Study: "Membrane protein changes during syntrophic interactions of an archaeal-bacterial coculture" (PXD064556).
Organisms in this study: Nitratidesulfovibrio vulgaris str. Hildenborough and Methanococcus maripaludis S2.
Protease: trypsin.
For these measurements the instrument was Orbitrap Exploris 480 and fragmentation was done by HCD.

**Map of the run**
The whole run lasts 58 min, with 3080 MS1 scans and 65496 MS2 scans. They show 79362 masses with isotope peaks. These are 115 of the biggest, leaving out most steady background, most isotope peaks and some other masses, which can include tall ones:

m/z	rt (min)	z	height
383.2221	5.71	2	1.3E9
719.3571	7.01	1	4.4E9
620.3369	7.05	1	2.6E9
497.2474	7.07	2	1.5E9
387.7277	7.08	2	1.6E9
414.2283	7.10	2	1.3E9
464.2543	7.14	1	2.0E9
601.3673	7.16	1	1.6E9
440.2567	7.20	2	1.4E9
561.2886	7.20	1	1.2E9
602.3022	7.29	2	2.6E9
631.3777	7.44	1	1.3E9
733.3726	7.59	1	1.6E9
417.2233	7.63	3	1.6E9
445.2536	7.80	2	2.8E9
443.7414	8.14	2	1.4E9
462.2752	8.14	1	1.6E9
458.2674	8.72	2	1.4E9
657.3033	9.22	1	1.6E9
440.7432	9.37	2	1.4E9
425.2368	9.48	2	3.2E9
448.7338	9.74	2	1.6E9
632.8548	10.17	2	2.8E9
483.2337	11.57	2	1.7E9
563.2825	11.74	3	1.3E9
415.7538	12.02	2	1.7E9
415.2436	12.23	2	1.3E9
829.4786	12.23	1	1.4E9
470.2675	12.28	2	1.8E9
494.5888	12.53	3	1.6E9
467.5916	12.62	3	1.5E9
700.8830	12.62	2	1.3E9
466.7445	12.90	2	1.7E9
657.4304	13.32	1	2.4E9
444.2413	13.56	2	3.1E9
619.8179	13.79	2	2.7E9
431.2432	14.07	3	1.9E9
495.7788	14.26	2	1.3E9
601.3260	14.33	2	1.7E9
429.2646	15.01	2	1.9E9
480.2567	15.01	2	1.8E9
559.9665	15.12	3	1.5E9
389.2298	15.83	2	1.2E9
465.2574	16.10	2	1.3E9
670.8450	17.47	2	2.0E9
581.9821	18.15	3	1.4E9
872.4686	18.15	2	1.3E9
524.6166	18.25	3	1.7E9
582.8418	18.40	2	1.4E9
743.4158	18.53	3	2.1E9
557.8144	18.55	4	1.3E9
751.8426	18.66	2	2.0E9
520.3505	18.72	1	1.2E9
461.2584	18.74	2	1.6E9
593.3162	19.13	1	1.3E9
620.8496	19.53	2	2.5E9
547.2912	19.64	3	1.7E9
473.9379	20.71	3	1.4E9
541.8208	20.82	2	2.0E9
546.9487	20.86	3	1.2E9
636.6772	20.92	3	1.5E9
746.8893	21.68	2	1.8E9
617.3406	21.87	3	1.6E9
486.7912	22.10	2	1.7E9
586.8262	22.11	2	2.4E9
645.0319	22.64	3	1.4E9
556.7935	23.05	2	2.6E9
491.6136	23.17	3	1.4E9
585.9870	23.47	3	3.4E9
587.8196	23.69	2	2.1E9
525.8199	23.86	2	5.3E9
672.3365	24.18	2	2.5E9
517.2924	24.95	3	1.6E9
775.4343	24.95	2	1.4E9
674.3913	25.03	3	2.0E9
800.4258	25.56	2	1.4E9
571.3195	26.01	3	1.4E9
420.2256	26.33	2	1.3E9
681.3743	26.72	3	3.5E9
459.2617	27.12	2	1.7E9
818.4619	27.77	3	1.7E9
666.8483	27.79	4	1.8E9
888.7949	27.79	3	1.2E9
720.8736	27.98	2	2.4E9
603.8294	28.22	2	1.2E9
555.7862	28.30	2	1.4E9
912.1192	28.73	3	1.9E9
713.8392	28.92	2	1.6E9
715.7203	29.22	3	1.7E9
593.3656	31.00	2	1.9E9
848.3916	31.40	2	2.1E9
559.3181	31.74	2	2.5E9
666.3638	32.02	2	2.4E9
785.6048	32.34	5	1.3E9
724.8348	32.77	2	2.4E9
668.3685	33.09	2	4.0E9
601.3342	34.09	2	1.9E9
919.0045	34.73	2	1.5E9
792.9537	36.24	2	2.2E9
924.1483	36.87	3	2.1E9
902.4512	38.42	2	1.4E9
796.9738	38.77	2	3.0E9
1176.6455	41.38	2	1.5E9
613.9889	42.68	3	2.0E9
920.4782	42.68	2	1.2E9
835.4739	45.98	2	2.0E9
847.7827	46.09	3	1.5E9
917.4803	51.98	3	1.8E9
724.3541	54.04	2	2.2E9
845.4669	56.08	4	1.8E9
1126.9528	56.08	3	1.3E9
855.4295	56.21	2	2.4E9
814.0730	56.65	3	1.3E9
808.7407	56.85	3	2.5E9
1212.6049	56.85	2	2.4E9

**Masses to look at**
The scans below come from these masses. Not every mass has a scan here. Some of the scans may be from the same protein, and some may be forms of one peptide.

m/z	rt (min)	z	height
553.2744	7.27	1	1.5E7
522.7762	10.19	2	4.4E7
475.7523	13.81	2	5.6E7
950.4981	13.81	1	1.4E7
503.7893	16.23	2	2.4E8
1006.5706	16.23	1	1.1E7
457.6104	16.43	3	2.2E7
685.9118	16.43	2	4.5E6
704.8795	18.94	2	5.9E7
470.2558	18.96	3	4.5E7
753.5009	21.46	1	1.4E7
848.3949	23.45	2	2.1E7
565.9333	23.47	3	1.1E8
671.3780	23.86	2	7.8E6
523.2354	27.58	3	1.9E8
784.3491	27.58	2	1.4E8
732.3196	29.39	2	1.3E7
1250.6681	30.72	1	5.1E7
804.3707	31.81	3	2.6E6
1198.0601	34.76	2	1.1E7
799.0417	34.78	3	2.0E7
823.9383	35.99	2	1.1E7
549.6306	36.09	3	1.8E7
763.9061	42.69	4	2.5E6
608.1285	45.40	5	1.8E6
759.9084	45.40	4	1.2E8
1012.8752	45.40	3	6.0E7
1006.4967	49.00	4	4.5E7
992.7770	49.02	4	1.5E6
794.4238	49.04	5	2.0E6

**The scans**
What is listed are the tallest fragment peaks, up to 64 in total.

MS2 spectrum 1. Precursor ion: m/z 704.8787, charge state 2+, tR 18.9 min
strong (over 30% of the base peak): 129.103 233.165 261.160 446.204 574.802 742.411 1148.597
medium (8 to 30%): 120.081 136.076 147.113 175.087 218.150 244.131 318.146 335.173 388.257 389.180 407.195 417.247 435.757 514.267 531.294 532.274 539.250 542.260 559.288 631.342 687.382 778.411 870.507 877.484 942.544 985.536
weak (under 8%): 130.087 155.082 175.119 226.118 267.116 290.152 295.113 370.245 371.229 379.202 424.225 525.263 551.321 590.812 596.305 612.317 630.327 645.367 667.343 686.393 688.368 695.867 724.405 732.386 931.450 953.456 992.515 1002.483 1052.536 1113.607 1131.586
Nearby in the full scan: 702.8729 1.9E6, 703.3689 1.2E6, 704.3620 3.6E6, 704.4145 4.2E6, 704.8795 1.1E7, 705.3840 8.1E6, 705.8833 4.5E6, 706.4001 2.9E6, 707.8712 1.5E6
Peak annotations:
y(1) +K 147.11
y(2) +A 218.15
y(4) +AQ 417.25
y(5) +D 532.27
y(7) +PI 742.41
y(8) +K 870.51
y(8)++ 435.76
y(9) +D 985.54
y(10) +Y 1148.60
y(10)++ 574.80
y(11)++ +I 631.34
b(2) +FI 261.16
b(3) +Y 424.23
b(4) +D 539.25
b(5) +K 667.34
b(7) +PI 877.48
b(8) +D 992.52
b(10)++ +AQ 596.31
y(1)-H2O 129.10
y(1)-NH3 130.09
y(5)-H2O 514.27
y(7)-H2O 724.41
a(2) 233.17
prec-H2O++ 695.87
internal-DK 244.13
internal-YDK 407.20
Imm-F 120.08
Imm-Y 136.08
Ranking: {"FIYDKPIDAQAK": 0.99}

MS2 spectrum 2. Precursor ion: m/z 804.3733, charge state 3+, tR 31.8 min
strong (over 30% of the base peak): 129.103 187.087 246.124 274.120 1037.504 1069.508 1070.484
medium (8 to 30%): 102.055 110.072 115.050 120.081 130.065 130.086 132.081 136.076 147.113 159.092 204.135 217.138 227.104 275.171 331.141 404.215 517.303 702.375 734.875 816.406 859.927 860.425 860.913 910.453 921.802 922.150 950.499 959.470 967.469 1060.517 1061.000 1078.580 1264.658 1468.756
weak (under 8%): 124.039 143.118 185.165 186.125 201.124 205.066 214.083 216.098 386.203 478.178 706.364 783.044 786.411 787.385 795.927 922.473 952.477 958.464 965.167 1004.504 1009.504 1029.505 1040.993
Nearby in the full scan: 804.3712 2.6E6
Peak annotations:
y(1) +K 147.11
y(2) +G 204.14
y(3) +A 275.17
y(4) +E 404.22
y(5) +I 517.30
y(7) +NA 702.38
y(9) +FT 950.50
y(10) +K 1078.58
y(12) +GE 1264.66
y(13)++ +F 706.36
y(14) +G 1468.76
y(14)++ 734.88
y(15)++ +Y 816.41
y(16)++ +S 859.93
y(17)++ +T 910.45
y(18)++ +N 967.47
y(19)++ +M(+15.99) 1040.99
y(20)++ +G 1069.51
b(2) +SW 274.12
b(3) +G 331.14
b(4) +M(+15.99) 478.18
y(1)-H2O 129.10
y(1)-NH3 130.09
y(2)-H2O 186.13
y(4)-H2O 386.20
y(8)-NH3 786.41
y(18)-H2O++ 958.46
y(20)-CH4SO++ 1037.50
y(20)-NH3++ 1061.00
a(2) 246.12
prec-CH4SO+++ 783.04
internal-GM(+15.99) 205.07
internal-NT 216.10
Imm-E 102.06
Imm-F 120.08
Imm-Y 136.08
Imm-W 159.09
y(16)++ isotope 860.43
Ranking: {"SWGM(+15.99)NTSYGFGEKFTNAIEAGK": 0.99}

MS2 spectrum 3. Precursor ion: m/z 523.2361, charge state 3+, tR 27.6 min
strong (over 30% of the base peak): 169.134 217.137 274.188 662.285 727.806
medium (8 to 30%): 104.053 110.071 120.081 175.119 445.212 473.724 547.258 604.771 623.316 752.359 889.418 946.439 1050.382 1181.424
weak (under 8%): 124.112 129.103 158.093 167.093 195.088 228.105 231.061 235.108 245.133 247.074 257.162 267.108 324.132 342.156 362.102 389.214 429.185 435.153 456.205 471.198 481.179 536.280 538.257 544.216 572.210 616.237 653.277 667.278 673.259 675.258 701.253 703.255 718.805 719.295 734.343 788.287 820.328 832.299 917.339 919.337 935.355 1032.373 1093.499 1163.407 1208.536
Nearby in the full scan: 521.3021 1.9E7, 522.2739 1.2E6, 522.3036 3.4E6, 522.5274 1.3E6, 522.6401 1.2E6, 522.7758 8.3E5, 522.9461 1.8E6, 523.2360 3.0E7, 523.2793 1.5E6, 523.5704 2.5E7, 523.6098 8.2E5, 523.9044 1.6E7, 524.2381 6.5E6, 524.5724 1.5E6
Peak annotations:
y(1) +R 175.12
y(2) +V 274.19
y(3) +D 389.21
y(4) +F 536.28
y(5) +S 623.32
y(6) +E 752.36
y(7) +H 889.42
y(7)++ 445.21
y(8) +G 946.44
y(8)++ 473.72
y(9) +F 1093.50
y(9)++ 547.26
y(10) +D 1208.54
y(10)++ 604.77
y(11)++ +D 662.29
y(12)++ +M 727.81
b(2) +LM 245.13
y(1)-NH3 158.09
y(2)-NH3 257.16
y(6)-H2O 734.34
y(9)-H2O++ 538.26
y(11)-H2O++ 653.28
y(12)-H2O++ 718.81
y(12)-NH3++ 719.30
a(2) 217.14
internal-GH-CO 167.09
internal-GH 195.09
internal-DD 231.06
internal-SF 235.11
internal-MD 247.07
internal-HE 267.11
internal-GHE 324.13
internal-FGH 342.16
internal-MDD 362.10
internal-DDFG 435.15
internal-FGHE 471.20
Imm-M 104.05
Imm-H 110.07
Imm-F 120.08
Ranking: {"LMDDFGHESFDVR": 0.99}

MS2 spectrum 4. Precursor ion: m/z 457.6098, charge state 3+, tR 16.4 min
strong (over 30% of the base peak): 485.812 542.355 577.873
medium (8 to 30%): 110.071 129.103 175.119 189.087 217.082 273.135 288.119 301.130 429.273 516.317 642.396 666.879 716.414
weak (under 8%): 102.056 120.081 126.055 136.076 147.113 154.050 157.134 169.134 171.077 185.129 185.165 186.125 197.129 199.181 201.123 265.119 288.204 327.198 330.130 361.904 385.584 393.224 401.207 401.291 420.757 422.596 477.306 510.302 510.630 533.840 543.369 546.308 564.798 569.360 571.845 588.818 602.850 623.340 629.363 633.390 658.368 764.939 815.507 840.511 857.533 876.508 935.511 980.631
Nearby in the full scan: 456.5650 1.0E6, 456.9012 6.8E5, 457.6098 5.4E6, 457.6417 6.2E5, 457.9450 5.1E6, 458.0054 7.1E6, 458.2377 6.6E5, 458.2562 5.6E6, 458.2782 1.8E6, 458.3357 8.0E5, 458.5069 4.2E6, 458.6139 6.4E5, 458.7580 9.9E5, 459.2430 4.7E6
Peak annotations:
y(1) +R 175.12
y(4) +VLR 543.37
y(7) +GKE 857.53
y(7)++ 429.27
y(8)++ +I 485.81
y(9)++ +L 542.36
y(9)+++ 361.90
y(10)++ +A 577.87
y(10)+++ 385.58
y(11)++ +E 642.40
b(2) +SE 217.08
b(3) +A 288.12
b(4) +L 401.21
y(7)-NH3 840.51
y(7)-NH3++ 420.76
y(9)-NH3++ 533.84
y(10)-NH3++ 569.36
y(11)-H2O++ 633.39
a(2) 189.09
internal-AL-CO 157.13
internal-AL 185.13
internal-GK 186.13
Imm-E 102.06
Ranking: {"SEALIGKEVLRR": 0.99}

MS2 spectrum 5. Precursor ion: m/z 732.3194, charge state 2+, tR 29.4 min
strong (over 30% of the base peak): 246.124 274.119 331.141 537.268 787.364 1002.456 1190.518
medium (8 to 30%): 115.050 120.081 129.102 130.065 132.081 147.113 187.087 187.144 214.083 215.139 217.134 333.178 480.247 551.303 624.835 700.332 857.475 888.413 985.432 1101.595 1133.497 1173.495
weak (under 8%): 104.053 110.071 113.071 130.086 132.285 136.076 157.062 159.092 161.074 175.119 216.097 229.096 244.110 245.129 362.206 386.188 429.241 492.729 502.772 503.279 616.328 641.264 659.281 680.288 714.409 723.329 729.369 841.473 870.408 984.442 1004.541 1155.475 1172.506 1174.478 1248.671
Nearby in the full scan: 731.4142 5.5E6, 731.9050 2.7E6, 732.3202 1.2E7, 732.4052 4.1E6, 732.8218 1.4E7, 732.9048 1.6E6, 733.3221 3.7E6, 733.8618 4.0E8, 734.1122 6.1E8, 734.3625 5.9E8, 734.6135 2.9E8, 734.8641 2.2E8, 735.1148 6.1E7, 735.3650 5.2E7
Relative to scan 2, the neutral mass is about 947.47 Da lighter. The peaks in common include scan 2's b(2), b(3) and y(1).
Peak annotations:
y(1) +K 147.11
y(3) +GE 333.18
y(4) +F 480.25
y(5) +G 537.27
y(6) +Y 700.33
y(7) +S 787.36
y(8) +T 888.41
y(9) +N 1002.46
y(10) +M 1133.50
y(11) +G 1190.52
b(2) +SW 274.12
b(3) +G 331.14
y(1)-H2O 129.10
y(1)-NH3 130.09
y(8)-H2O 870.41
y(9)-H2O 984.44
y(9)-NH3 985.43
y(9)-H2O++ 492.73
y(11)-H2O 1172.51
y(11)-NH3 1173.50
y(12)-NH3++ 680.29
a(2) 246.12
internal-NT 216.10
internal-WG 244.11
Imm-M 104.05
Imm-F 120.08
Imm-Y 136.08
Imm-W 159.09
Ranking: {"SWGMNTSYGFGEK": 0.99}

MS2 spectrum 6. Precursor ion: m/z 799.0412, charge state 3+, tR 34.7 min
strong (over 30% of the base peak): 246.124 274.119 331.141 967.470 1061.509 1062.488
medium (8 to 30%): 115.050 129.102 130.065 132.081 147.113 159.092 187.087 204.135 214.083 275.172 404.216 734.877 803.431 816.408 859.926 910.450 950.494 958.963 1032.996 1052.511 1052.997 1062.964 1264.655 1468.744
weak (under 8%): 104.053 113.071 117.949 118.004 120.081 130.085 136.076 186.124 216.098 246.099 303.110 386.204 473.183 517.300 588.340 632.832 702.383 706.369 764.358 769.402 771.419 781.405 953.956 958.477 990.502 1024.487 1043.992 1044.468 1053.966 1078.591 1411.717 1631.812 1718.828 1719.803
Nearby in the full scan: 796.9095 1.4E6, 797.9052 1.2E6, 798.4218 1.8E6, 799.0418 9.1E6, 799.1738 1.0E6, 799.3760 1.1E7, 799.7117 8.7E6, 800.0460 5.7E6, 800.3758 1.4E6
Relative to scan 2, this peptide measures about 16.00 Da lighter. Shared peaks include scan 2's y(12), y(13)++, y(14), y(14)++, y(15)++, y(16)++, y(17)++ and y(18)++. Shifted by that mass, divided by the ion's charge: that scan's y(19)++ to 1033.00, y(20)++ to 1061.51.
Peak annotations:
y(1) +K 147.11
y(2) +G 204.14
y(3) +A 275.17
y(4) +E 404.22
y(5) +I 517.30
y(6) +A 588.34
y(7) +N 702.38
y(8) +T 803.43
y(9) +F 950.49
y(10) +K 1078.59
y(12) +GE 1264.66
y(12)++ 632.83
y(13) +F 1411.72
y(13)++ 706.37
y(14) +G 1468.74
y(14)++ 734.88
y(15) +Y 1631.81
y(15)++ 816.41
y(16) +S 1718.83
y(16)++ 859.93
y(17)++ +T 910.45
y(18)++ +N 967.47
y(19)++ +M 1033.00
y(20)++ +G 1061.51
b(2) +SW 274.12
b(3) +G 331.14
y(1)-H2O 129.10
y(1)-NH3 130.09
y(2)-H2O 186.12
y(4)-H2O 386.20
y(18)-NH3++ 958.96
y(19)-NH3++ 1024.49
y(20)-NH3++ 1053.00
a(2) 246.12
internal-NT 216.10
Imm-M 104.05
Imm-F 120.08
Imm-Y 136.08
Imm-W 159.09
Ranking: {"SWGMNTSYGFGEKFTNAIEAGK": 0.99}

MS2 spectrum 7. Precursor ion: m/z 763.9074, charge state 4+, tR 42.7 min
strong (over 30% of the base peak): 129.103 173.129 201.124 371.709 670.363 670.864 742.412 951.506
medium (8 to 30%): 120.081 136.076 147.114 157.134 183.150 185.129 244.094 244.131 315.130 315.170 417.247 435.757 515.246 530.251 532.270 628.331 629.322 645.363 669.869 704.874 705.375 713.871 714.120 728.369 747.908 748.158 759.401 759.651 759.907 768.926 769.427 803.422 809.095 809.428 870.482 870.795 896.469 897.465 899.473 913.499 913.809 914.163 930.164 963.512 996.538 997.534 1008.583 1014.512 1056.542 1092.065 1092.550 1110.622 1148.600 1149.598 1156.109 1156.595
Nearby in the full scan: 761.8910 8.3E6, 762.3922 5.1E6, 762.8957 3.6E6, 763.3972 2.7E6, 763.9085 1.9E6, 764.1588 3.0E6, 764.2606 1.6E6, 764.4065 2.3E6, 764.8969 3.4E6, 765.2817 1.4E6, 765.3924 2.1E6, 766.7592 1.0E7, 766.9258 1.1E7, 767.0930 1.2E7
Against scan 1, the neutral mass is about 1643.86 Da heavier. Shared peaks include scan 1's y(1), y(4), y(5), y(7), y(8)++ and y(10).
Peak annotations:
y(1) +K 147.11
y(4) +AQA 417.25
y(5) +D 532.27
y(6) +I 645.36
y(7) +P 742.41
y(7)++ 371.71
y(8)++ +K 435.76
y(10) +YD 1148.60
y(12)++ +FI 704.87
y(13)++ +K 768.93
y(16)++ +EM(+15.99)I 963.51
y(20)+++ 809.10
y(22)+++ +AI 870.48
y(23)+++ +E 913.50
y(24)+++ +N 951.51
b(2) +SL 201.12
b(3) +N 315.17
b(5) +EA 515.25
b(6) +I 628.33
b(9) +KEE 1014.51
b(15)++ 896.47
b(18)++ +IYD 1092.07
b(18)+++ 728.37
b(19)++ +K 1156.11
b(20)+++ +P 803.42
y(1)-H2O 129.10
y(13)-H2O++ 759.91
a(2) 173.13
prec-CH4SO++++ 747.91
prec-H2O++++ 759.40
prec-NH3++++ 759.65
internal-AI-CO 157.13
internal-AI 185.13
internal-NE 244.09
internal-DK 244.13
internal-NEA 315.13
Imm-F 120.08
Imm-Y 136.08
y(12)++ isotope 705.38
prec-CH4SO++++ isotope 748.16
y(13)++ isotope 769.43
y(20)+++ isotope 809.43
y(10) isotope 1149.60
Ranking: {"SLNEAIKEEIEM(+15.99)IKFIYDKPIDAQAK": 0.99}

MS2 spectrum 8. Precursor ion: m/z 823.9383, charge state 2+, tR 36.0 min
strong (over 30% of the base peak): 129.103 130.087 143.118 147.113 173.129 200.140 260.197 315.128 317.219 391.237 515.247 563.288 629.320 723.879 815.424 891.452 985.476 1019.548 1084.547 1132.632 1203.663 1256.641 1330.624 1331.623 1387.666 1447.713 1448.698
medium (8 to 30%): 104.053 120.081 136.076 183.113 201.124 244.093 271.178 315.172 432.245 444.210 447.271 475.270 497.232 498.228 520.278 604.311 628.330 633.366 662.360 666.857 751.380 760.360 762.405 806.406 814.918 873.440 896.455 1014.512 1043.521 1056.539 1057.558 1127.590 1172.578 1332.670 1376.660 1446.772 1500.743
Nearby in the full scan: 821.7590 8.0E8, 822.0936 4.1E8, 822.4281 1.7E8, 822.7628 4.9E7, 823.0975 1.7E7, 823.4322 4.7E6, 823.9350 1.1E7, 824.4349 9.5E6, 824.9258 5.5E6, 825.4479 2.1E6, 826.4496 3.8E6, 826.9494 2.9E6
Relative to scan 7, the neutral mass is about 1405.74 Da lighter. The peaks in common include scan 7's b(2), b(3), b(5), b(6), b(9) and y(1).
Peak annotations:
y(1) +K 147.11
y(2) +I 260.20
y(3) +M 391.24
y(4) +E 520.28
y(5) +I 633.37
y(6) +E 762.41
y(7) +E 891.45
y(8) +K 1019.55
y(9) +I 1132.63
y(10) +A 1203.66
y(11)++ +E 666.86
y(12) +N 1446.77
y(12)++ 723.88
b(2) +SL 201.12
b(3) +N 315.17
b(4) +E 444.21
b(5) +A 515.25
b(6) +I 628.33
b(9) +KEE 1014.51
b(10) +I 1127.59
b(11) +E 1256.64
b(12) +M 1387.67
b(13) +I 1500.74
y(1)-H2O 129.10
y(1)-NH3 130.09
y(7)-H2O 873.44
b(2)-H2O 183.11
b(5)-H2O 497.23
b(5)-NH3 498.23
a(2) 173.13
prec-NH3++ 815.42
internal-NE 244.09
internal-NEA 315.13
Imm-M 104.05
Ranking: {"SLNEAIKEEIEMIK": 0.99}

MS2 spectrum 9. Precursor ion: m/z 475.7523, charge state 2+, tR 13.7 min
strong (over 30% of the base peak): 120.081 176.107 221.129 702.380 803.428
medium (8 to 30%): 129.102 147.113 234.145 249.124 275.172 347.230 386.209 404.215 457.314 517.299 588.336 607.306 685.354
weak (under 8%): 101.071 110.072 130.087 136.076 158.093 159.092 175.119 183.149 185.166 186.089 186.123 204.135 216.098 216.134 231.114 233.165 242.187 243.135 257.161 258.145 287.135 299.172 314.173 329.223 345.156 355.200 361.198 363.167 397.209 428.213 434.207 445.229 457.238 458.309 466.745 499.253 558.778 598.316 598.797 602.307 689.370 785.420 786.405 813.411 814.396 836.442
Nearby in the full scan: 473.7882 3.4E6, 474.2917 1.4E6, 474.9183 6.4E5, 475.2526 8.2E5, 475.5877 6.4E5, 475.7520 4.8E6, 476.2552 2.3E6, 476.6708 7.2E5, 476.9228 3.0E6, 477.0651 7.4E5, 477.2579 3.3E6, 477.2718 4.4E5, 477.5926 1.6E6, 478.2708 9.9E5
Relative to scan 6, the neutral mass is about 1444.61 Da lighter. The peaks in common include scan 6's y(1), y(2), y(3), y(4), y(5), y(6), y(7) and y(8).
Peak annotations:
y(1) +K 147.11
y(2) +G 204.14
y(3) +A 275.17
y(4) +E 404.22
y(5) +I 517.30
y(6) +A 588.34
y(7) +N 702.38
y(8) +T 803.43
b(2) +FT 249.12
b(3) +N 363.17
b(4) +A 434.21
y(1)-H2O 129.10
y(1)-NH3 130.09
y(2)-H2O 186.12
y(3)-H2O 257.16
y(3)-NH3 258.15
y(7)-NH3 685.35
y(8)-H2O 785.42
y(8)-NH3 786.41
b(2)-H2O 231.11
b(3)-H2O 345.16
a(2) 221.13
prec-H2O++ 466.75
internal-NA-CO 158.09
internal-NA 186.09
internal-TN 216.10
internal-IE 243.14
internal-TNA 287.14
internal-NAI 299.17
internal-AIE 314.17
internal-NAIE 428.21
Imm-F 120.08
Ranking: {"FTNAIEAGK": 0.99}

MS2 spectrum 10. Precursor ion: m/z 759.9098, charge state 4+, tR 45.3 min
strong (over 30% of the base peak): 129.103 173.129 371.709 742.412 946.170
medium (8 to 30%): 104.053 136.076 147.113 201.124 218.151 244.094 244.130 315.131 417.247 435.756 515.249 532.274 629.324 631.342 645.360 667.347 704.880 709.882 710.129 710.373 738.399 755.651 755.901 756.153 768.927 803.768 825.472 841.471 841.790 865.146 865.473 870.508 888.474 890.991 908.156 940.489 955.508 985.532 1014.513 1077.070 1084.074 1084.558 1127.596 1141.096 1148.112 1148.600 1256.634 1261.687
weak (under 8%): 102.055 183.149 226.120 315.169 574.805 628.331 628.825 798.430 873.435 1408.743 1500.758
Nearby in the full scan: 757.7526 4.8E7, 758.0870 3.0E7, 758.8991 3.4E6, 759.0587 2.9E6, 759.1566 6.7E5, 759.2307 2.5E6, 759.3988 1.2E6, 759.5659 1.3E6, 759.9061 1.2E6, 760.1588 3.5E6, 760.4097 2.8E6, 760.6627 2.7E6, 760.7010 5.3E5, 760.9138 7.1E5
Compared with scan 7, the neutral mass is about 15.99 Da lighter. The peaks in common include scan 7's y(5), y(6), y(7), y(7)++, y(8)++, y(10), y(12)++ and y(13)++. Shifted by that mass, divided by the ion's charge: that scan's b(15)++ to 888.47, b(18)++ to 1084.07, b(19)++ to 1148.11, y(16)++ to 955.51, y(20)+++ to 803.77.
Peak annotations:
y(1) +K 147.11
y(2) +A 218.15
y(4) +AQ 417.25
y(5) +D 532.27
y(6) +I 645.36
y(7) +P 742.41
y(7)++ 371.71
y(8) +K 870.51
y(8)++ 435.76
y(9) +D 985.53
y(10) +Y 1148.60
y(10)++ 574.81
y(11) +I 1261.69
y(11)++ 631.34
y(12) +F 1408.74
y(12)++ 704.88
y(13)++ +K 768.93
y(14)++ +I 825.47
y(15)++ +M 890.99
y(16)++ +E 955.51
y(19)++ +EEI 1141.10
y(20)+++ +K 803.77
y(21)+++ +I 841.47
y(22)+++ +A 865.15
y(23)+++ +E 908.16
y(24)+++ +N 946.17
y(24)++++ 709.88
b(2) +SL 201.12
b(3) +N 315.17
b(5) +EA 515.25
b(6) +I 628.33
b(9) +KEE 1014.51
b(10) +I 1127.60
b(11) +E 1256.63
b(11)++ 628.83
b(13) +MI 1500.76
b(15)++ +KF 888.47
b(18)++ +IYD 1084.07
b(19)++ +K 1148.11
b(24)+++ 940.49
y(1)-H2O 129.10
a(2) 173.13
prec-NH3++++ 755.65
internal-NE 244.09
internal-DK 244.13
internal-NEA 315.13
Imm-E 102.06
Imm-M 104.05
Imm-Y 136.08
b(11)++ isotope 629.32
y(24)++++ isotope 710.13
prec-NH3++++ isotope 755.90
prec-NH3++++ 2nd isotope 756.15
y(22)+++ isotope 865.47
Ranking: {"SLNEAIKEEIEMIKFIYDKPIDAQAK": 0.99}

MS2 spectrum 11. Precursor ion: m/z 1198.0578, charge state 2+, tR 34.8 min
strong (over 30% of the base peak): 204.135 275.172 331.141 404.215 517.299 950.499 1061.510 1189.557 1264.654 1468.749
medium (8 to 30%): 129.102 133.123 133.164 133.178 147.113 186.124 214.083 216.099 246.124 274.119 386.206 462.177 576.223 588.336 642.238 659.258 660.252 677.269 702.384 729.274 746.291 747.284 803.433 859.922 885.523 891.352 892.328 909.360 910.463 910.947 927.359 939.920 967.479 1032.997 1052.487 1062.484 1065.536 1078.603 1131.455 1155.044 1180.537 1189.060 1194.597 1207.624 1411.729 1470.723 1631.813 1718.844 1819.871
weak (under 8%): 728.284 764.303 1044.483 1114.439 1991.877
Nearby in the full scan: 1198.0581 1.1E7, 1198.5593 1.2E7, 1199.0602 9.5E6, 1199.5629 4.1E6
The same neutral mass as scan 6, in a different charge state and at about the same time. Recurring here: that scan's y(14), y(15), y(16), y(16)++, y(17)++, y(18)++, y(19)++ and y(20)++.
Peak annotations:
y(1) +K 147.11
y(2) +G 204.14
y(3) +A 275.17
y(4) +E 404.22
y(5) +I 517.30
y(6) +A 588.34
y(7) +N 702.38
y(8) +T 803.43
y(9) +F 950.50
y(10) +K 1078.60
y(11) +E 1207.62
y(12) +G 1264.65
y(13) +F 1411.73
y(14) +G 1468.75
y(15) +Y 1631.81
y(16) +S 1718.84
y(16)++ 859.92
y(17) +T 1819.87
y(17)++ 910.46
y(18)++ +N 967.48
y(19)++ +M 1033.00
y(20)++ +G 1061.51
b(2) +SW 274.12
b(3) +G 331.14
b(4) +M 462.18
b(5) +N 576.22
b(6) +T 677.27
b(7) +S 764.30
b(8) +Y 927.36
b(10) +GF 1131.46
b(17)++ 939.92
b(18) +I 1991.88
y(1)-H2O 129.10
y(2)-H2O 186.12
y(4)-H2O 386.21
y(20)-H2O++ 1052.49
b(6)-H2O 659.26
b(6)-NH3 660.25
b(7)-H2O 746.29
b(7)-NH3 747.28
b(8)-H2O 909.36
b(10)-NH3 1114.44
a(2) 246.12
prec-H2O++ 1189.06
prec-NH3++ 1189.56
internal-NT 216.10
Ranking: {"SWGMNTSYGFGEKFTNAIEAGK": 0.99}

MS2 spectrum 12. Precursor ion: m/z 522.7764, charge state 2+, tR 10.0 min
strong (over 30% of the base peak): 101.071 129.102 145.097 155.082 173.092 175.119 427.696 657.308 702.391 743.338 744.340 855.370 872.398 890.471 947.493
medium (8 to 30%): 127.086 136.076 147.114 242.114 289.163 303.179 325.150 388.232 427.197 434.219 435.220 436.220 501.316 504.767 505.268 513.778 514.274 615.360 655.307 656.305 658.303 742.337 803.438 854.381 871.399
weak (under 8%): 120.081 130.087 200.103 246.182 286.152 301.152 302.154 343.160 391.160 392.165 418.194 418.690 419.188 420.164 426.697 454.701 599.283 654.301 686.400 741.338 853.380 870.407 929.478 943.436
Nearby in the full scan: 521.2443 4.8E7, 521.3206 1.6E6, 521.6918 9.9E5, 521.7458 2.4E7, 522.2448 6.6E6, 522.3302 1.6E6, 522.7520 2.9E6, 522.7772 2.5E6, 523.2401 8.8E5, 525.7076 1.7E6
Peak annotations:
y(1) +R 175.12
y(2) +N 289.16
y(3) +V 388.23
y(4) +I 501.32
y(5) +N 615.36
y(6) +S 702.39
y(7) +T 803.44
y(8) +S 890.47
y(9) +G 947.49
b(2) +PG 155.08
b(3) +S 242.11
b(4) +T 343.16
y(9)-H2O 929.48
b(4)-H2O 325.15
a(2) 127.09
Ranking: {"PGSTSNIVNR": 0.99}

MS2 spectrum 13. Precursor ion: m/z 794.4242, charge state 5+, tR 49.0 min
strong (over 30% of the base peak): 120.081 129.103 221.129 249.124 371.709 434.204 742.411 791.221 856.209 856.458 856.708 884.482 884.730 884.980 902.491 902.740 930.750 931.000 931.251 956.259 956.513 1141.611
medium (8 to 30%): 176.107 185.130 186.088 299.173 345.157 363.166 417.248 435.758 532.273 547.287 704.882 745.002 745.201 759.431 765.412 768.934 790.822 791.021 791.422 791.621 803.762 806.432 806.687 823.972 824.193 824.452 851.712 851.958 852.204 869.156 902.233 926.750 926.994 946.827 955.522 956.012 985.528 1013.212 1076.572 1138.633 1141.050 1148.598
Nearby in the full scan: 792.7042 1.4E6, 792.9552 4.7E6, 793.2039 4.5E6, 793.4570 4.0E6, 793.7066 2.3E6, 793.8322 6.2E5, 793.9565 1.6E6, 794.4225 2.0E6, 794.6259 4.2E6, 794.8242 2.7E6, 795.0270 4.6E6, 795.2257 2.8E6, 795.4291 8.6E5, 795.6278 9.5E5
Compared with scan 10, the neutral mass is about 931.47 Da heavier. Shared peaks include that scan's y(7)++, y(8)++, y(9), y(10), y(12)++, y(13)++, y(16)++ and y(20)+++.
Peak annotations:
y(4) 417.25
y(5) +D 532.27
y(7) +PI 742.41
y(7)++ 371.71
y(8)++ +K 435.76
y(9) +D 985.53
y(10) +Y 1148.60
y(12)++ +FI 704.88
y(13)++ +K 768.93
y(16)++ +EMI 955.52
y(18)++ +EI 1076.57
y(20)+++ +KE 803.76
b(2) +FT 249.12
b(3) +N 363.17
b(4) +A 434.20
b(5) +I 547.29
y(1)-H2O 129.10
b(3)-H2O 345.16
a(2) 221.13
prec-H2O^5 790.82
prec-NH3^5 791.02
internal-NAI 299.17
Imm-F 120.08
prec-NH3^5 isotope 791.22
prec-NH3^5 2nd isotope 791.42
prec-NH3^5 3rd isotope 791.62
Ranking: {"FTNAIEAGKSLNEAIKEEIEMIKFIYDKPIDAQAK": 0.90}

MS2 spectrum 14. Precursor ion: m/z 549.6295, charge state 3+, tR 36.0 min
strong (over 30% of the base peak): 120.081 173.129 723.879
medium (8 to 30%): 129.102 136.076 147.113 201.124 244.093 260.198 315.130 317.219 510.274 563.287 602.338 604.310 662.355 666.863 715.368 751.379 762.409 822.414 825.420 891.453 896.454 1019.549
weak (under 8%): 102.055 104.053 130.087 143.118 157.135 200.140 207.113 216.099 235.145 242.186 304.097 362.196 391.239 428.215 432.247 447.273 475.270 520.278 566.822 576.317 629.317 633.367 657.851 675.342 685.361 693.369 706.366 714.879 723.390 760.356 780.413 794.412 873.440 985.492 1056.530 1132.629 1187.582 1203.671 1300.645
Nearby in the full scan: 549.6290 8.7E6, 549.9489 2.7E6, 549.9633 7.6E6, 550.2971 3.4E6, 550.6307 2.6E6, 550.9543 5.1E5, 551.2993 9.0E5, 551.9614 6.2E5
Same neutral mass as scan 8, in a different charge state and at about the same time. Shared peaks include that scan's y(5), y(6), y(7), y(8), y(9), y(10), y(11)++ and y(12)++.
Peak annotations:
y(1) +K 147.11
y(2) +I 260.20
y(3) +M 391.24
y(4) +E 520.28
y(5) +I 633.37
y(6) +E 762.41
y(7) +E 891.45
y(8) +K 1019.55
y(8)++ 510.27
y(9) +I 1132.63
y(9)++ 566.82
y(10) +A 1203.67
y(10)++ 602.34
y(11)++ +E 666.86
y(12)++ +N 723.88
b(2) +SL 201.12
y(1)-H2O 129.10
y(1)-NH3 130.09
y(2)-H2O 242.19
y(7)-H2O 873.44
y(11)-H2O++ 657.85
y(12)-H2O++ 714.88
y(12)-NH3++ 715.37
a(2) 173.13
internal-NE-CO 216.10
internal-NE 244.09
internal-NEA 315.13
internal-LNEA 428.22
Imm-E 102.06
Imm-M 104.05
Ranking: {"SLNEAIKEEIEMIK": 0.99}

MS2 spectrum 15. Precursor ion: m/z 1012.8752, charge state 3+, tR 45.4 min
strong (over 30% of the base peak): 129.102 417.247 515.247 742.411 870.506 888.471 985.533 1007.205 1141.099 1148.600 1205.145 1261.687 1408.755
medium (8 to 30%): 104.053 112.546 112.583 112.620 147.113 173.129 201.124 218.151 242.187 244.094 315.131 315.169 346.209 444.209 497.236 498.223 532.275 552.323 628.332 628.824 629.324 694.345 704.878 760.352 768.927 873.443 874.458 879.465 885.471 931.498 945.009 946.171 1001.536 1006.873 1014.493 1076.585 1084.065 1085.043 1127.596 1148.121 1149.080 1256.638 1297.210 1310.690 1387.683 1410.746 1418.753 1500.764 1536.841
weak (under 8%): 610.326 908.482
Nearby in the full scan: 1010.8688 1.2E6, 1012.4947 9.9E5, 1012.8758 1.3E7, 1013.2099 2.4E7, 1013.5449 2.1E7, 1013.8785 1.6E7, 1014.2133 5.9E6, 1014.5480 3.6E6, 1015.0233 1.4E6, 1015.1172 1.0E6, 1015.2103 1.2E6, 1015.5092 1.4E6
The same neutral mass as scan 10, in a different charge state and at about the same time. Recurring here: scan 10's y(9), y(10), y(11), y(12), y(12)++, y(13)++, y(19)++ and y(24)+++.
Peak annotations:
y(1) +K 147.11
y(2) +A 218.15
y(3) +Q 346.21
y(4) +A 417.25
y(5) +D 532.28
y(7) +PI 742.41
y(8) +K 870.51
y(9) +D 985.53
y(10) +Y 1148.60
y(11) +I 1261.69
y(12) +F 1408.76
y(12)++ 704.88
y(13) +K 1536.84
y(13)++ 768.93
y(18)++ 1076.59
y(19)++ +E 1141.10
y(20)++ +K 1205.15
y(22)++ +AI 1297.21
y(24)++ +NE 1418.75
y(24)+++ 946.17
b(2) +SL 201.12
b(3) +N 315.17
b(4) +E 444.21
b(5) +A 515.25
b(6) +I 628.33
b(8) +KE 885.47
b(10) +EI 1127.60
b(11) +E 1256.64
b(11)++ 628.82
b(12) +M 1387.68
b(12)++ 694.35
b(13) +I 1500.76
b(15)++ +KF 888.47
b(16)++ +I 945.01
b(18)++ +YD 1084.07
b(22)++ 1310.69
y(1)-H2O 129.10
b(5)-H2O 497.24
b(5)-NH3 498.22
b(6)-H2O 610.33
b(15)-H2O++ 879.47
a(2) 173.13
prec-H2O+++ 1006.87
prec-NH3+++ 1007.21
internal-IK 242.19
internal-NE 244.09
internal-NEA 315.13
internal-KFIY 552.32
Imm-M 104.05
b(11)++ isotope 629.32
Ranking: {"SLNEAIKEEIEMIKFIYDKPIDAQAK": 0.99}

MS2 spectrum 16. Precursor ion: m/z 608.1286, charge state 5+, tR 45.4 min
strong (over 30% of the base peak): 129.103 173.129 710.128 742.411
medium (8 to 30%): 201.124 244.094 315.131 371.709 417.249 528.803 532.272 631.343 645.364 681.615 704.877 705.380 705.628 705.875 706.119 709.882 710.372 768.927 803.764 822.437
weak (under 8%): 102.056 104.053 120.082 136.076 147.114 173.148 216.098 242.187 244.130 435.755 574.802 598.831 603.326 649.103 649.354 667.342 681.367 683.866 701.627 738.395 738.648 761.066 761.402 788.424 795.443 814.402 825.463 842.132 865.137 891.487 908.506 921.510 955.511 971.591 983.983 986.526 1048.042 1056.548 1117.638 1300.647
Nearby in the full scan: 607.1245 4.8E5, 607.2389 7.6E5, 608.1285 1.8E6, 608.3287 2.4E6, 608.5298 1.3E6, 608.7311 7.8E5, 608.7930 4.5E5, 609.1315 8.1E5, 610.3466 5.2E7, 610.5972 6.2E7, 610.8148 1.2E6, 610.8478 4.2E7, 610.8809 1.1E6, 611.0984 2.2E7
The same neutral mass as scan 15, at another charge and at about the same time. Shared peaks include that scan's b(2), y(1), y(4), y(5), y(7), y(12)++ and y(13)++.
Peak annotations:
y(1) +K 147.11
y(4) +AQA 417.25
y(5) +D 532.27
y(6) +I 645.36
y(7) +P 742.41
y(7)++ 371.71
y(8)++ +K 435.76
y(10)++ +YD 574.80
y(11)++ +I 631.34
y(12)++ +F 704.88
y(13)++ +K 768.93
y(14)++ +I 825.46
y(16)++ +EM 955.51
y(19)+++ +EEI 761.07
y(20)+++ +K 803.76
y(22)+++ +AI 865.14
b(2) +SL 201.12
y(1)-H2O 129.10
a(2) 173.13
internal-NE-CO 216.10
internal-IK 242.19
internal-NE 244.09
internal-DK 244.13
internal-NEA 315.13
Imm-E 102.06
Imm-M 104.05
Imm-F 120.08
Imm-Y 136.08
y(12)++ isotope 705.38
y(19)+++ isotope 761.40
Ranking: {"SLNEAIKEEIEMIKFIYDKPIDAQAK": 0.99}

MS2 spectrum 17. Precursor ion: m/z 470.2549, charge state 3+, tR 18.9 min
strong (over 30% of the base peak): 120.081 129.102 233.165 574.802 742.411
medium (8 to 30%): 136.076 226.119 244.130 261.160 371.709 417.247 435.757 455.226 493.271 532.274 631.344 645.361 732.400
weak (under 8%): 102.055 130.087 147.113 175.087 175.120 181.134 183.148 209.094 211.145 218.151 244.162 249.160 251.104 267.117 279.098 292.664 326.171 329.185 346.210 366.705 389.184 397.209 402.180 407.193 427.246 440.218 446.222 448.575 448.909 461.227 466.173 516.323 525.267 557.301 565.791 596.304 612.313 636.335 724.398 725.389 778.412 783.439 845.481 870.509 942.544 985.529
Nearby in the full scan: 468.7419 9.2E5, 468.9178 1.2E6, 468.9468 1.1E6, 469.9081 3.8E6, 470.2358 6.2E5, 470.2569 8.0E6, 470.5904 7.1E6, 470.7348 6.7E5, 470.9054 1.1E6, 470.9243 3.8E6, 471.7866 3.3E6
Same neutral mass as scan 1, in a different charge state and at about the same time. Recurring here: that scan's y(4), y(5), y(7), y(8), y(8)++, y(9), y(10)++ and y(11)++.
Peak annotations:
y(1) +K 147.11
y(2) +A 218.15
y(3) +Q 346.21
y(4) +A 417.25
y(5) +D 532.27
y(6) +I 645.36
y(7) +P 742.41
y(7)++ 371.71
y(8) +K 870.51
y(8)++ 435.76
y(9) +D 985.53
y(9)++ 493.27
y(10)++ +Y 574.80
y(11)++ +I 631.34
b(2) +FI 261.16
b(10)++ 596.30
y(1)-H2O 129.10
y(1)-NH3 130.09
y(3)-NH3 329.19
y(7)-H2O 724.40
y(7)-NH3 725.39
y(8)-NH3++ 427.25
y(10)-H2O++ 565.79
a(2) 233.17
internal-PI-CO 183.15
internal-PI 211.15
internal-DK 244.13
internal-YD-CO 251.10
internal-YD 279.10
internal-PID 326.17
internal-PIDA 397.21
internal-YDK 407.19
internal-PIDAQ 525.27
Imm-F 120.08
Imm-Y 136.08
Ranking: {"FIYDKPIDAQAK": 0.99}
Apparently also in the isolation window: M(+15.99)FGNPLSENVKR, 3+, precursor 469.91. Ions: y(1) 175.12, b(4) 466.17, y(4) 516.32, y(6) 732.40, y(7) 845.48, y(8) 942.54

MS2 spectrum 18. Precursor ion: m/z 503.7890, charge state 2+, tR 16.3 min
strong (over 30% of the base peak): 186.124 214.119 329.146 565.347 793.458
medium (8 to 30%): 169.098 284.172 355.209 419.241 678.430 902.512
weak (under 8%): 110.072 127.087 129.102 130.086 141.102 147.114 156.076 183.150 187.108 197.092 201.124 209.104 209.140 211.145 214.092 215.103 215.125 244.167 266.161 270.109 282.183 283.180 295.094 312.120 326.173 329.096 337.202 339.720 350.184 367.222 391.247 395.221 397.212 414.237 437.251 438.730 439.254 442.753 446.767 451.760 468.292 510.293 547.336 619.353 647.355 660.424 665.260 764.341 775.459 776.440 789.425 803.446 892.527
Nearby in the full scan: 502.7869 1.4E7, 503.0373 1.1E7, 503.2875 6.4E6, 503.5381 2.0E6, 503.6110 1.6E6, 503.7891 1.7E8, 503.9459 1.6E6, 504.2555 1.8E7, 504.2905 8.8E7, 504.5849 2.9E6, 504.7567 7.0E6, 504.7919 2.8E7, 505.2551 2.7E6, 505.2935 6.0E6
Peak annotations:
y(1) +K 147.11
y(2) +H 284.17
y(3) +A 355.21
y(4) +I 468.29
y(5) +P 565.35
y(5)++ 283.18
y(6) +I 678.43
y(6)++ 339.72
y(7) +D 793.46
y(8) +V 892.53
y(8)++ 446.77
b(2) +NV 214.12
b(3) +D 329.15
y(1)-H2O 129.10
y(1)-NH3 130.09
y(2)-H2O 266.16
b(2)-NH3 197.09
b(3)-NH3 312.12
a(2) 186.12
internal-IP-CO 183.15
internal-VD-CO 187.11
internal-AH 209.10
internal-IP 211.15
internal-VD 215.10
internal-PIA 282.18
internal-DIP 326.17
internal-PIAH 419.24
internal-DIPI 439.25
Imm-H 110.07
Ranking: {"NVDIPIAHK": 0.99}

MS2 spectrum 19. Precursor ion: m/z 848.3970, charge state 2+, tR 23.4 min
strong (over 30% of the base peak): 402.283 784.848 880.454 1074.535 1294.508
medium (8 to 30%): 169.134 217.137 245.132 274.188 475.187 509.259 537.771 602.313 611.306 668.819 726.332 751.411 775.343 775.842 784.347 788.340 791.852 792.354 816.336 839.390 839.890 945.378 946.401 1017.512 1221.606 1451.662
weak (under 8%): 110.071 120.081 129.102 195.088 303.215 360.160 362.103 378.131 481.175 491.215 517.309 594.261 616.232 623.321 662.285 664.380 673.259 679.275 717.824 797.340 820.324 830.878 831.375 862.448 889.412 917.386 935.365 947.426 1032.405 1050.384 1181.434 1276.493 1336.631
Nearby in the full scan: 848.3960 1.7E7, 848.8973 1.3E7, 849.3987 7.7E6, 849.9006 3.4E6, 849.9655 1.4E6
Against scan 3, the neutral mass is about 128.09 Da heavier. The peaks in common include scan 3's b(2). Moved by the same mass: that scan's y(1) to 303.22 (y(2) here), y(2) to 402.28 (y(3) here), y(3) to 517.31 (y(4) here), y(4) to 664.38 (y(5) here), y(5) to 751.41 (y(6) here).
Peak annotations:
y(2) +RK 303.22
y(3) +V 402.28
y(4) +D 517.31
y(5) +F 664.38
y(6) +S 751.41
y(7) +E 880.45
y(8) +H 1017.51
y(8)++ 509.26
y(9) +G 1074.54
y(9)++ 537.77
y(10) +F 1221.61
y(10)++ 611.31
y(11) +D 1336.63
y(11)++ 668.82
y(12) +D 1451.66
y(12)++ 726.33
y(13)++ +M 791.85
b(2) +LM 245.13
b(3) +D 360.16
b(4) +D 475.19
b(6) +FG 679.28
b(7) +H 816.34
b(8) +E 945.38
b(9) +S 1032.41
b(11) +FD 1294.51
b(13)++ +VR 775.34
y(1)-H2O 129.10
y(7)-H2O 862.45
y(12)-NH3++ 717.82
b(11)-H2O 1276.49
a(2) 217.14
a(7) 788.34
a(8) 917.39
prec-H2O++ 839.39
prec-NH3++ 839.89
internal-GH 195.09
internal-MDD 362.10
internal-DDF 378.13
Imm-H 110.07
Imm-F 120.08
b(13)++ isotope 775.84
y(13)++ isotope 792.35
Ranking: {"LMDDFGHESFDVRK": 0.99}

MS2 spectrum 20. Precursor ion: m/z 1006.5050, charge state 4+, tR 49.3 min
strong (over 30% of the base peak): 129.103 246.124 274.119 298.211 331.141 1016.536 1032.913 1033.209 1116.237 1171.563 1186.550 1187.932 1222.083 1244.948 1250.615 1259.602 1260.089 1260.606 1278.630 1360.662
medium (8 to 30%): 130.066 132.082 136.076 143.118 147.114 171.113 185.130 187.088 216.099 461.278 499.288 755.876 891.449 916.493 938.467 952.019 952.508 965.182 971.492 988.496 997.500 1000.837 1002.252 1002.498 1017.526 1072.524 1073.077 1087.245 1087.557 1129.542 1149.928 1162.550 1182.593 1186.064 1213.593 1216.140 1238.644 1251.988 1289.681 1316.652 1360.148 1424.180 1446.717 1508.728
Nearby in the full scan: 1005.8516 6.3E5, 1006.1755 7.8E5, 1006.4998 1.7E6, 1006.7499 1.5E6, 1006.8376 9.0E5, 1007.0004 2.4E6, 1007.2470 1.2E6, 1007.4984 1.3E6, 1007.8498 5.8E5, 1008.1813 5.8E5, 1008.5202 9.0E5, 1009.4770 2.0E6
Compared with scan 6, this peptide measures about 1627.89 Da heavier. Recurring here: that scan's b(2), b(3) and y(1).
Peak annotations:
y(1) +K 147.11
y(7) 891.45
y(16)++ 916.49
y(17)++ +A 952.02
y(18)++ +E 1016.54
y(19)++ +I 1073.08
y(22)++ +TNA 1216.14
y(23)++ +F 1289.68
y(30)+++ 1116.24
y(31)+++ +T 1149.93
y(32)+++ +N 1187.93
y(34)+++ +GM 1250.62
b(2) +SW 274.12
b(3) +G 331.14
y(1)-H2O 129.10
a(2) 246.12
prec-NH3++++ 1002.25
Imm-Y 136.08
prec-NH3++++ isotope 1002.50
Ranking: {"SWGMNTSYGFGEKFTNAIEAGKSLNEAIKEEIEMIK": 0.90}

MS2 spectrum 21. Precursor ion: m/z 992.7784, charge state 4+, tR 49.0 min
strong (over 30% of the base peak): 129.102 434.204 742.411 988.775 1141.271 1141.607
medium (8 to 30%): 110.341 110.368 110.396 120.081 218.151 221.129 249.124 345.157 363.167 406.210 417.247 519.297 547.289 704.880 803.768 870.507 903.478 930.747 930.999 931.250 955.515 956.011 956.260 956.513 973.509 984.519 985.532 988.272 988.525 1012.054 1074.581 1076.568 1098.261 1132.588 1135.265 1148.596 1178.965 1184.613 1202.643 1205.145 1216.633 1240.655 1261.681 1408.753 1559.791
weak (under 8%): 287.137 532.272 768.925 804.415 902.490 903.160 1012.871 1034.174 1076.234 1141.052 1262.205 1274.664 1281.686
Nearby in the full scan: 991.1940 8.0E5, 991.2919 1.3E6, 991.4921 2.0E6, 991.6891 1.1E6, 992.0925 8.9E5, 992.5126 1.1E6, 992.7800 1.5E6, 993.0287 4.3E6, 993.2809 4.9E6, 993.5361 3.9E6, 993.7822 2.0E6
Same neutral mass as scan 13, at another charge and at about the same time. Shared peaks include that scan's y(7), y(9), y(10), y(12)++, y(13)++, y(16)++, y(18)++ and y(20)+++.
Peak annotations:
y(2) +AK 218.15
y(4) +AQ 417.25
y(5) +D 532.27
y(7) +PI 742.41
y(8) +K 870.51
y(9) +D 985.53
y(10) +Y 1148.60
y(11) +I 1261.68
y(12) +F 1408.75
y(12)++ 704.88
y(13)++ +K 768.93
y(16)++ +EMI 955.52
y(17)++ +I 1012.05
y(18)++ +E 1076.57
y(20)++ +KE 1205.15
y(20)+++ 803.77
y(26)+++ 1012.87
y(28)+++ +GK 1074.58
y(29)+++ +A 1098.26
y(30)+++ +E 1141.27
y(31)+++ +I 1178.97
y(32)+++ +A 1202.64
y(33)+++ +N 1240.66
y(33)++++ 930.75
y(34)++++ +T 956.01
b(2) +FT 249.12
b(3) +N 363.17
b(4) +A 434.20
b(5) +I 547.29
b(18)++ 973.51
b(22)++ 1216.63
b(28)+++ 1076.23
b(31)+++ +PID 1184.61
b(34)+++ +AQA 1274.66
y(1)-H2O 129.10
b(3)-H2O 345.16
a(2) 221.13
a(4) 406.21
a(5) 519.30
prec-H2O++++ 988.27
prec-NH3++++ 988.53
internal-TNA 287.14
Imm-F 120.08
y(33)++++ isotope 931.00
y(33)++++ 2nd isotope 931.25
y(34)++++ isotope 956.26
y(34)++++ 2nd isotope 956.51
prec-NH3++++ isotope 988.78
y(30)+++ isotope 1141.61
Ranking: {"FTNAIEAGKSLNEAIKEEIEMIKFIYDKPIDAQAK": 0.99}

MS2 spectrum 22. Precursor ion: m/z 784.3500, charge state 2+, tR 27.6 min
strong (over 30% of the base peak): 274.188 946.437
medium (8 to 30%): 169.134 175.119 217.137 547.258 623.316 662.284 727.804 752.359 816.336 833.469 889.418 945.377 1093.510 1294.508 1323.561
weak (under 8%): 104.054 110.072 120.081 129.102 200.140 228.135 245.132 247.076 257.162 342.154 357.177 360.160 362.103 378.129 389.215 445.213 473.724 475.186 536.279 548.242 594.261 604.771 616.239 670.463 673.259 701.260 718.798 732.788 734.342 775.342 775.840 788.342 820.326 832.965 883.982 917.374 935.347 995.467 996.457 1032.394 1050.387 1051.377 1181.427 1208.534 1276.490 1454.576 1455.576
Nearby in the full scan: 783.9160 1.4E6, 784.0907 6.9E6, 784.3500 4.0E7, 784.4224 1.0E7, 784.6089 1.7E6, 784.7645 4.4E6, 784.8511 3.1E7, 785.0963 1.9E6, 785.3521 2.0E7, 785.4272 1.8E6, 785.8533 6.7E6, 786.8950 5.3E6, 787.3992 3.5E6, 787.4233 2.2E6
The same neutral mass as scan 3, at another charge and at about the same time. Shared peaks include that scan's y(8), y(8)++, y(9), y(9)++, y(10), y(10)++, y(11)++ and y(12)++.
Peak annotations:
y(1) +R 175.12
y(2) +V 274.19
y(3) +D 389.22
y(4) +F 536.28
y(5) +S 623.32
y(6) +E 752.36
y(7) +H 889.42
y(7)++ 445.21
y(8) +G 946.44
y(8)++ 473.72
y(9) +F 1093.51
y(9)++ 547.26
y(10) +D 1208.53
y(10)++ 604.77
y(11) +D 1323.56
y(11)++ 662.28
y(12)++ +M 727.80
b(2) +LM 245.13
b(3) +D 360.16
b(4) +D 475.19
b(7) +FGH 816.34
b(8) +E 945.38
b(11) +SFD 1294.51
y(2)-NH3 257.16
y(6)-H2O 734.34
y(12)-H2O++ 718.80
b(11)-H2O 1276.49
a(2) 217.14
a(7) 788.34
prec-H2O++ 775.34
prec-NH3++ 775.84
internal-MD 247.08
internal-FGH 342.15
internal-MDD 362.10
internal-DDF 378.13
Imm-M 104.05
Imm-H 110.07
Imm-F 120.08
Ranking: {"LMDDFGHESFDVR": 0.99}

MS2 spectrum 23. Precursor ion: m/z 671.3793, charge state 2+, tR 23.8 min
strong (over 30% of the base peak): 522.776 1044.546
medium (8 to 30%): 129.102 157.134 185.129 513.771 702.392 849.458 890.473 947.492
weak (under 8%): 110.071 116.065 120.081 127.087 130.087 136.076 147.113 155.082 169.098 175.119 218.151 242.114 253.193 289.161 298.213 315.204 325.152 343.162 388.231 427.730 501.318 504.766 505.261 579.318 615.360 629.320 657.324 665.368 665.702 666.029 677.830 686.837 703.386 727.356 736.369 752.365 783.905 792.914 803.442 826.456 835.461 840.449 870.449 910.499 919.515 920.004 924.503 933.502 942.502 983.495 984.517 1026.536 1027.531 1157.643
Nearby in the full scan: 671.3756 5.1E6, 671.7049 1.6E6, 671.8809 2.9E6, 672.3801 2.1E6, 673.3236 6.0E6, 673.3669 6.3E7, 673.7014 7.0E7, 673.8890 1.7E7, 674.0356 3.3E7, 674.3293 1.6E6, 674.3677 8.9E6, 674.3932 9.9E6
Relative to scan 12, the neutral mass is about 297.21 Da heavier. The peaks in common include scan 12's y(2), y(3), y(4), y(5), y(6), y(7), y(8) and y(9).
Peak annotations:
y(1) +R 175.12
y(2) +N 289.16
y(3) +V 388.23
y(4) +I 501.32
y(5) +N 615.36
y(6) +S 702.39
y(7) +T 803.44
y(8) +S 890.47
y(9) +G 947.49
y(10) +P 1044.55
y(10)++ 522.78
y(11)++ +I 579.32
b(2) +AL 185.13
b(3) +I 298.21
y(10)-H2O 1026.54
y(10)-H2O++ 513.77
a(2) 157.13
internal-PG-CO 127.09
internal-PG 155.08
internal-PGS 242.11
internal-PGST 343.16
y(10)-H2O isotope 1027.53
Ranking: {"ALIPGSTSNIVNR": 0.99}

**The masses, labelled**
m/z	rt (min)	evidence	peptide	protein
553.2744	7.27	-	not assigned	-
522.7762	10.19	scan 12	PGSTSNIVNR	DUF2193 domain-containing protein (Q6LYM9)
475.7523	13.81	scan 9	FTNAIEAGK	DUF2193 domain-containing protein (Q6LYM9)
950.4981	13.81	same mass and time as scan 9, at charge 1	FTNAIEAGK	DUF2193 domain-containing protein (Q6LYM9)
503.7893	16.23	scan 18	NVDIPIAHK	DUF2193 domain-containing protein (Q6LYM9)
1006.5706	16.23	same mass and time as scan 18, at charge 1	NVDIPIAHK	DUF2193 domain-containing protein (Q6LYM9)
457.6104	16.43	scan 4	SEALIGKEVLRR	DUF2193 domain-containing protein (Q6LYM9)
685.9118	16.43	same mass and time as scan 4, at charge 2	SEALIGKEVLRR	DUF2193 domain-containing protein (Q6LYM9)
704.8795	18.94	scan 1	FIYDKPIDAQAK	DUF2193 domain-containing protein (Q6LYM9)
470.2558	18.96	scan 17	FIYDKPIDAQAK	DUF2193 domain-containing protein (Q6LYM9)
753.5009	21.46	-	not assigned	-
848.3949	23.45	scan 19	LMDDFGHESFDVRK	DUF2193 domain-containing protein (Q6LYM9)
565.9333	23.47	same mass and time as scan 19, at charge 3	LMDDFGHESFDVRK	DUF2193 domain-containing protein (Q6LYM9)
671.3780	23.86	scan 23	ALIPGSTSNIVNR	DUF2193 domain-containing protein (Q6LYM9)
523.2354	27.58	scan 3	LMDDFGHESFDVR	DUF2193 domain-containing protein (Q6LYM9)
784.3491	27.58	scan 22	LMDDFGHESFDVR	DUF2193 domain-containing protein (Q6LYM9)
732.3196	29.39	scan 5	SWGMNTSYGFGEK	DUF2193 domain-containing protein (Q6LYM9)
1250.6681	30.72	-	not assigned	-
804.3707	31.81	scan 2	SWGM(+15.99)NTSYGFGEKFTNAIEAGK	DUF2193 domain-containing protein (Q6LYM9)
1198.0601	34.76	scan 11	SWGMNTSYGFGEKFTNAIEAGK	DUF2193 domain-containing protein (Q6LYM9)
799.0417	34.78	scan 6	SWGMNTSYGFGEKFTNAIEAGK	DUF2193 domain-containing protein (Q6LYM9)
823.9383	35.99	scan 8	SLNEAIKEEIEMIK	DUF2193 domain-containing protein (Q6LYM9)
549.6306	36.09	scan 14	SLNEAIKEEIEMIK	DUF2193 domain-containing protein (Q6LYM9)
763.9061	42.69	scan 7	SLNEAIKEEIEM(+15.99)IKFIYDKPIDAQAK	DUF2193 domain-containing protein (Q6LYM9)
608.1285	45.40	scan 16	SLNEAIKEEIEMIKFIYDKPIDAQAK	DUF2193 domain-containing protein (Q6LYM9)
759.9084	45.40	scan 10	SLNEAIKEEIEMIKFIYDKPIDAQAK	DUF2193 domain-containing protein (Q6LYM9)
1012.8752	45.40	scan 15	SLNEAIKEEIEMIKFIYDKPIDAQAK	DUF2193 domain-containing protein (Q6LYM9)
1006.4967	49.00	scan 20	SWGMNTSYGFGEKFTNAIEAGKSLNEAIKEEIEMIK	DUF2193 domain-containing protein (Q6LYM9)
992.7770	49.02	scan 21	FTNAIEAGKSLNEAIKEEIEMIKFIYDKPIDAQAK	DUF2193 domain-containing protein (Q6LYM9)
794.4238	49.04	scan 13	FTNAIEAGKSLNEAIKEEIEMIKFIYDKPIDAQAK	DUF2193 domain-containing protein (Q6LYM9)

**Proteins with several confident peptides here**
- Scans 1, 2, 3, 4, 5, 6, 7, 8, 9, 10, 11, 12, 13, 14, 15, 16, 17, 18, 19, 20, 21, 22 and 23: 14 peptides of DUF2193 domain-containing protein (MMP0961, Q6LYM9). These scans cover residues 119-130, 144-156, 160-168 and 176-237 of its 499 residues.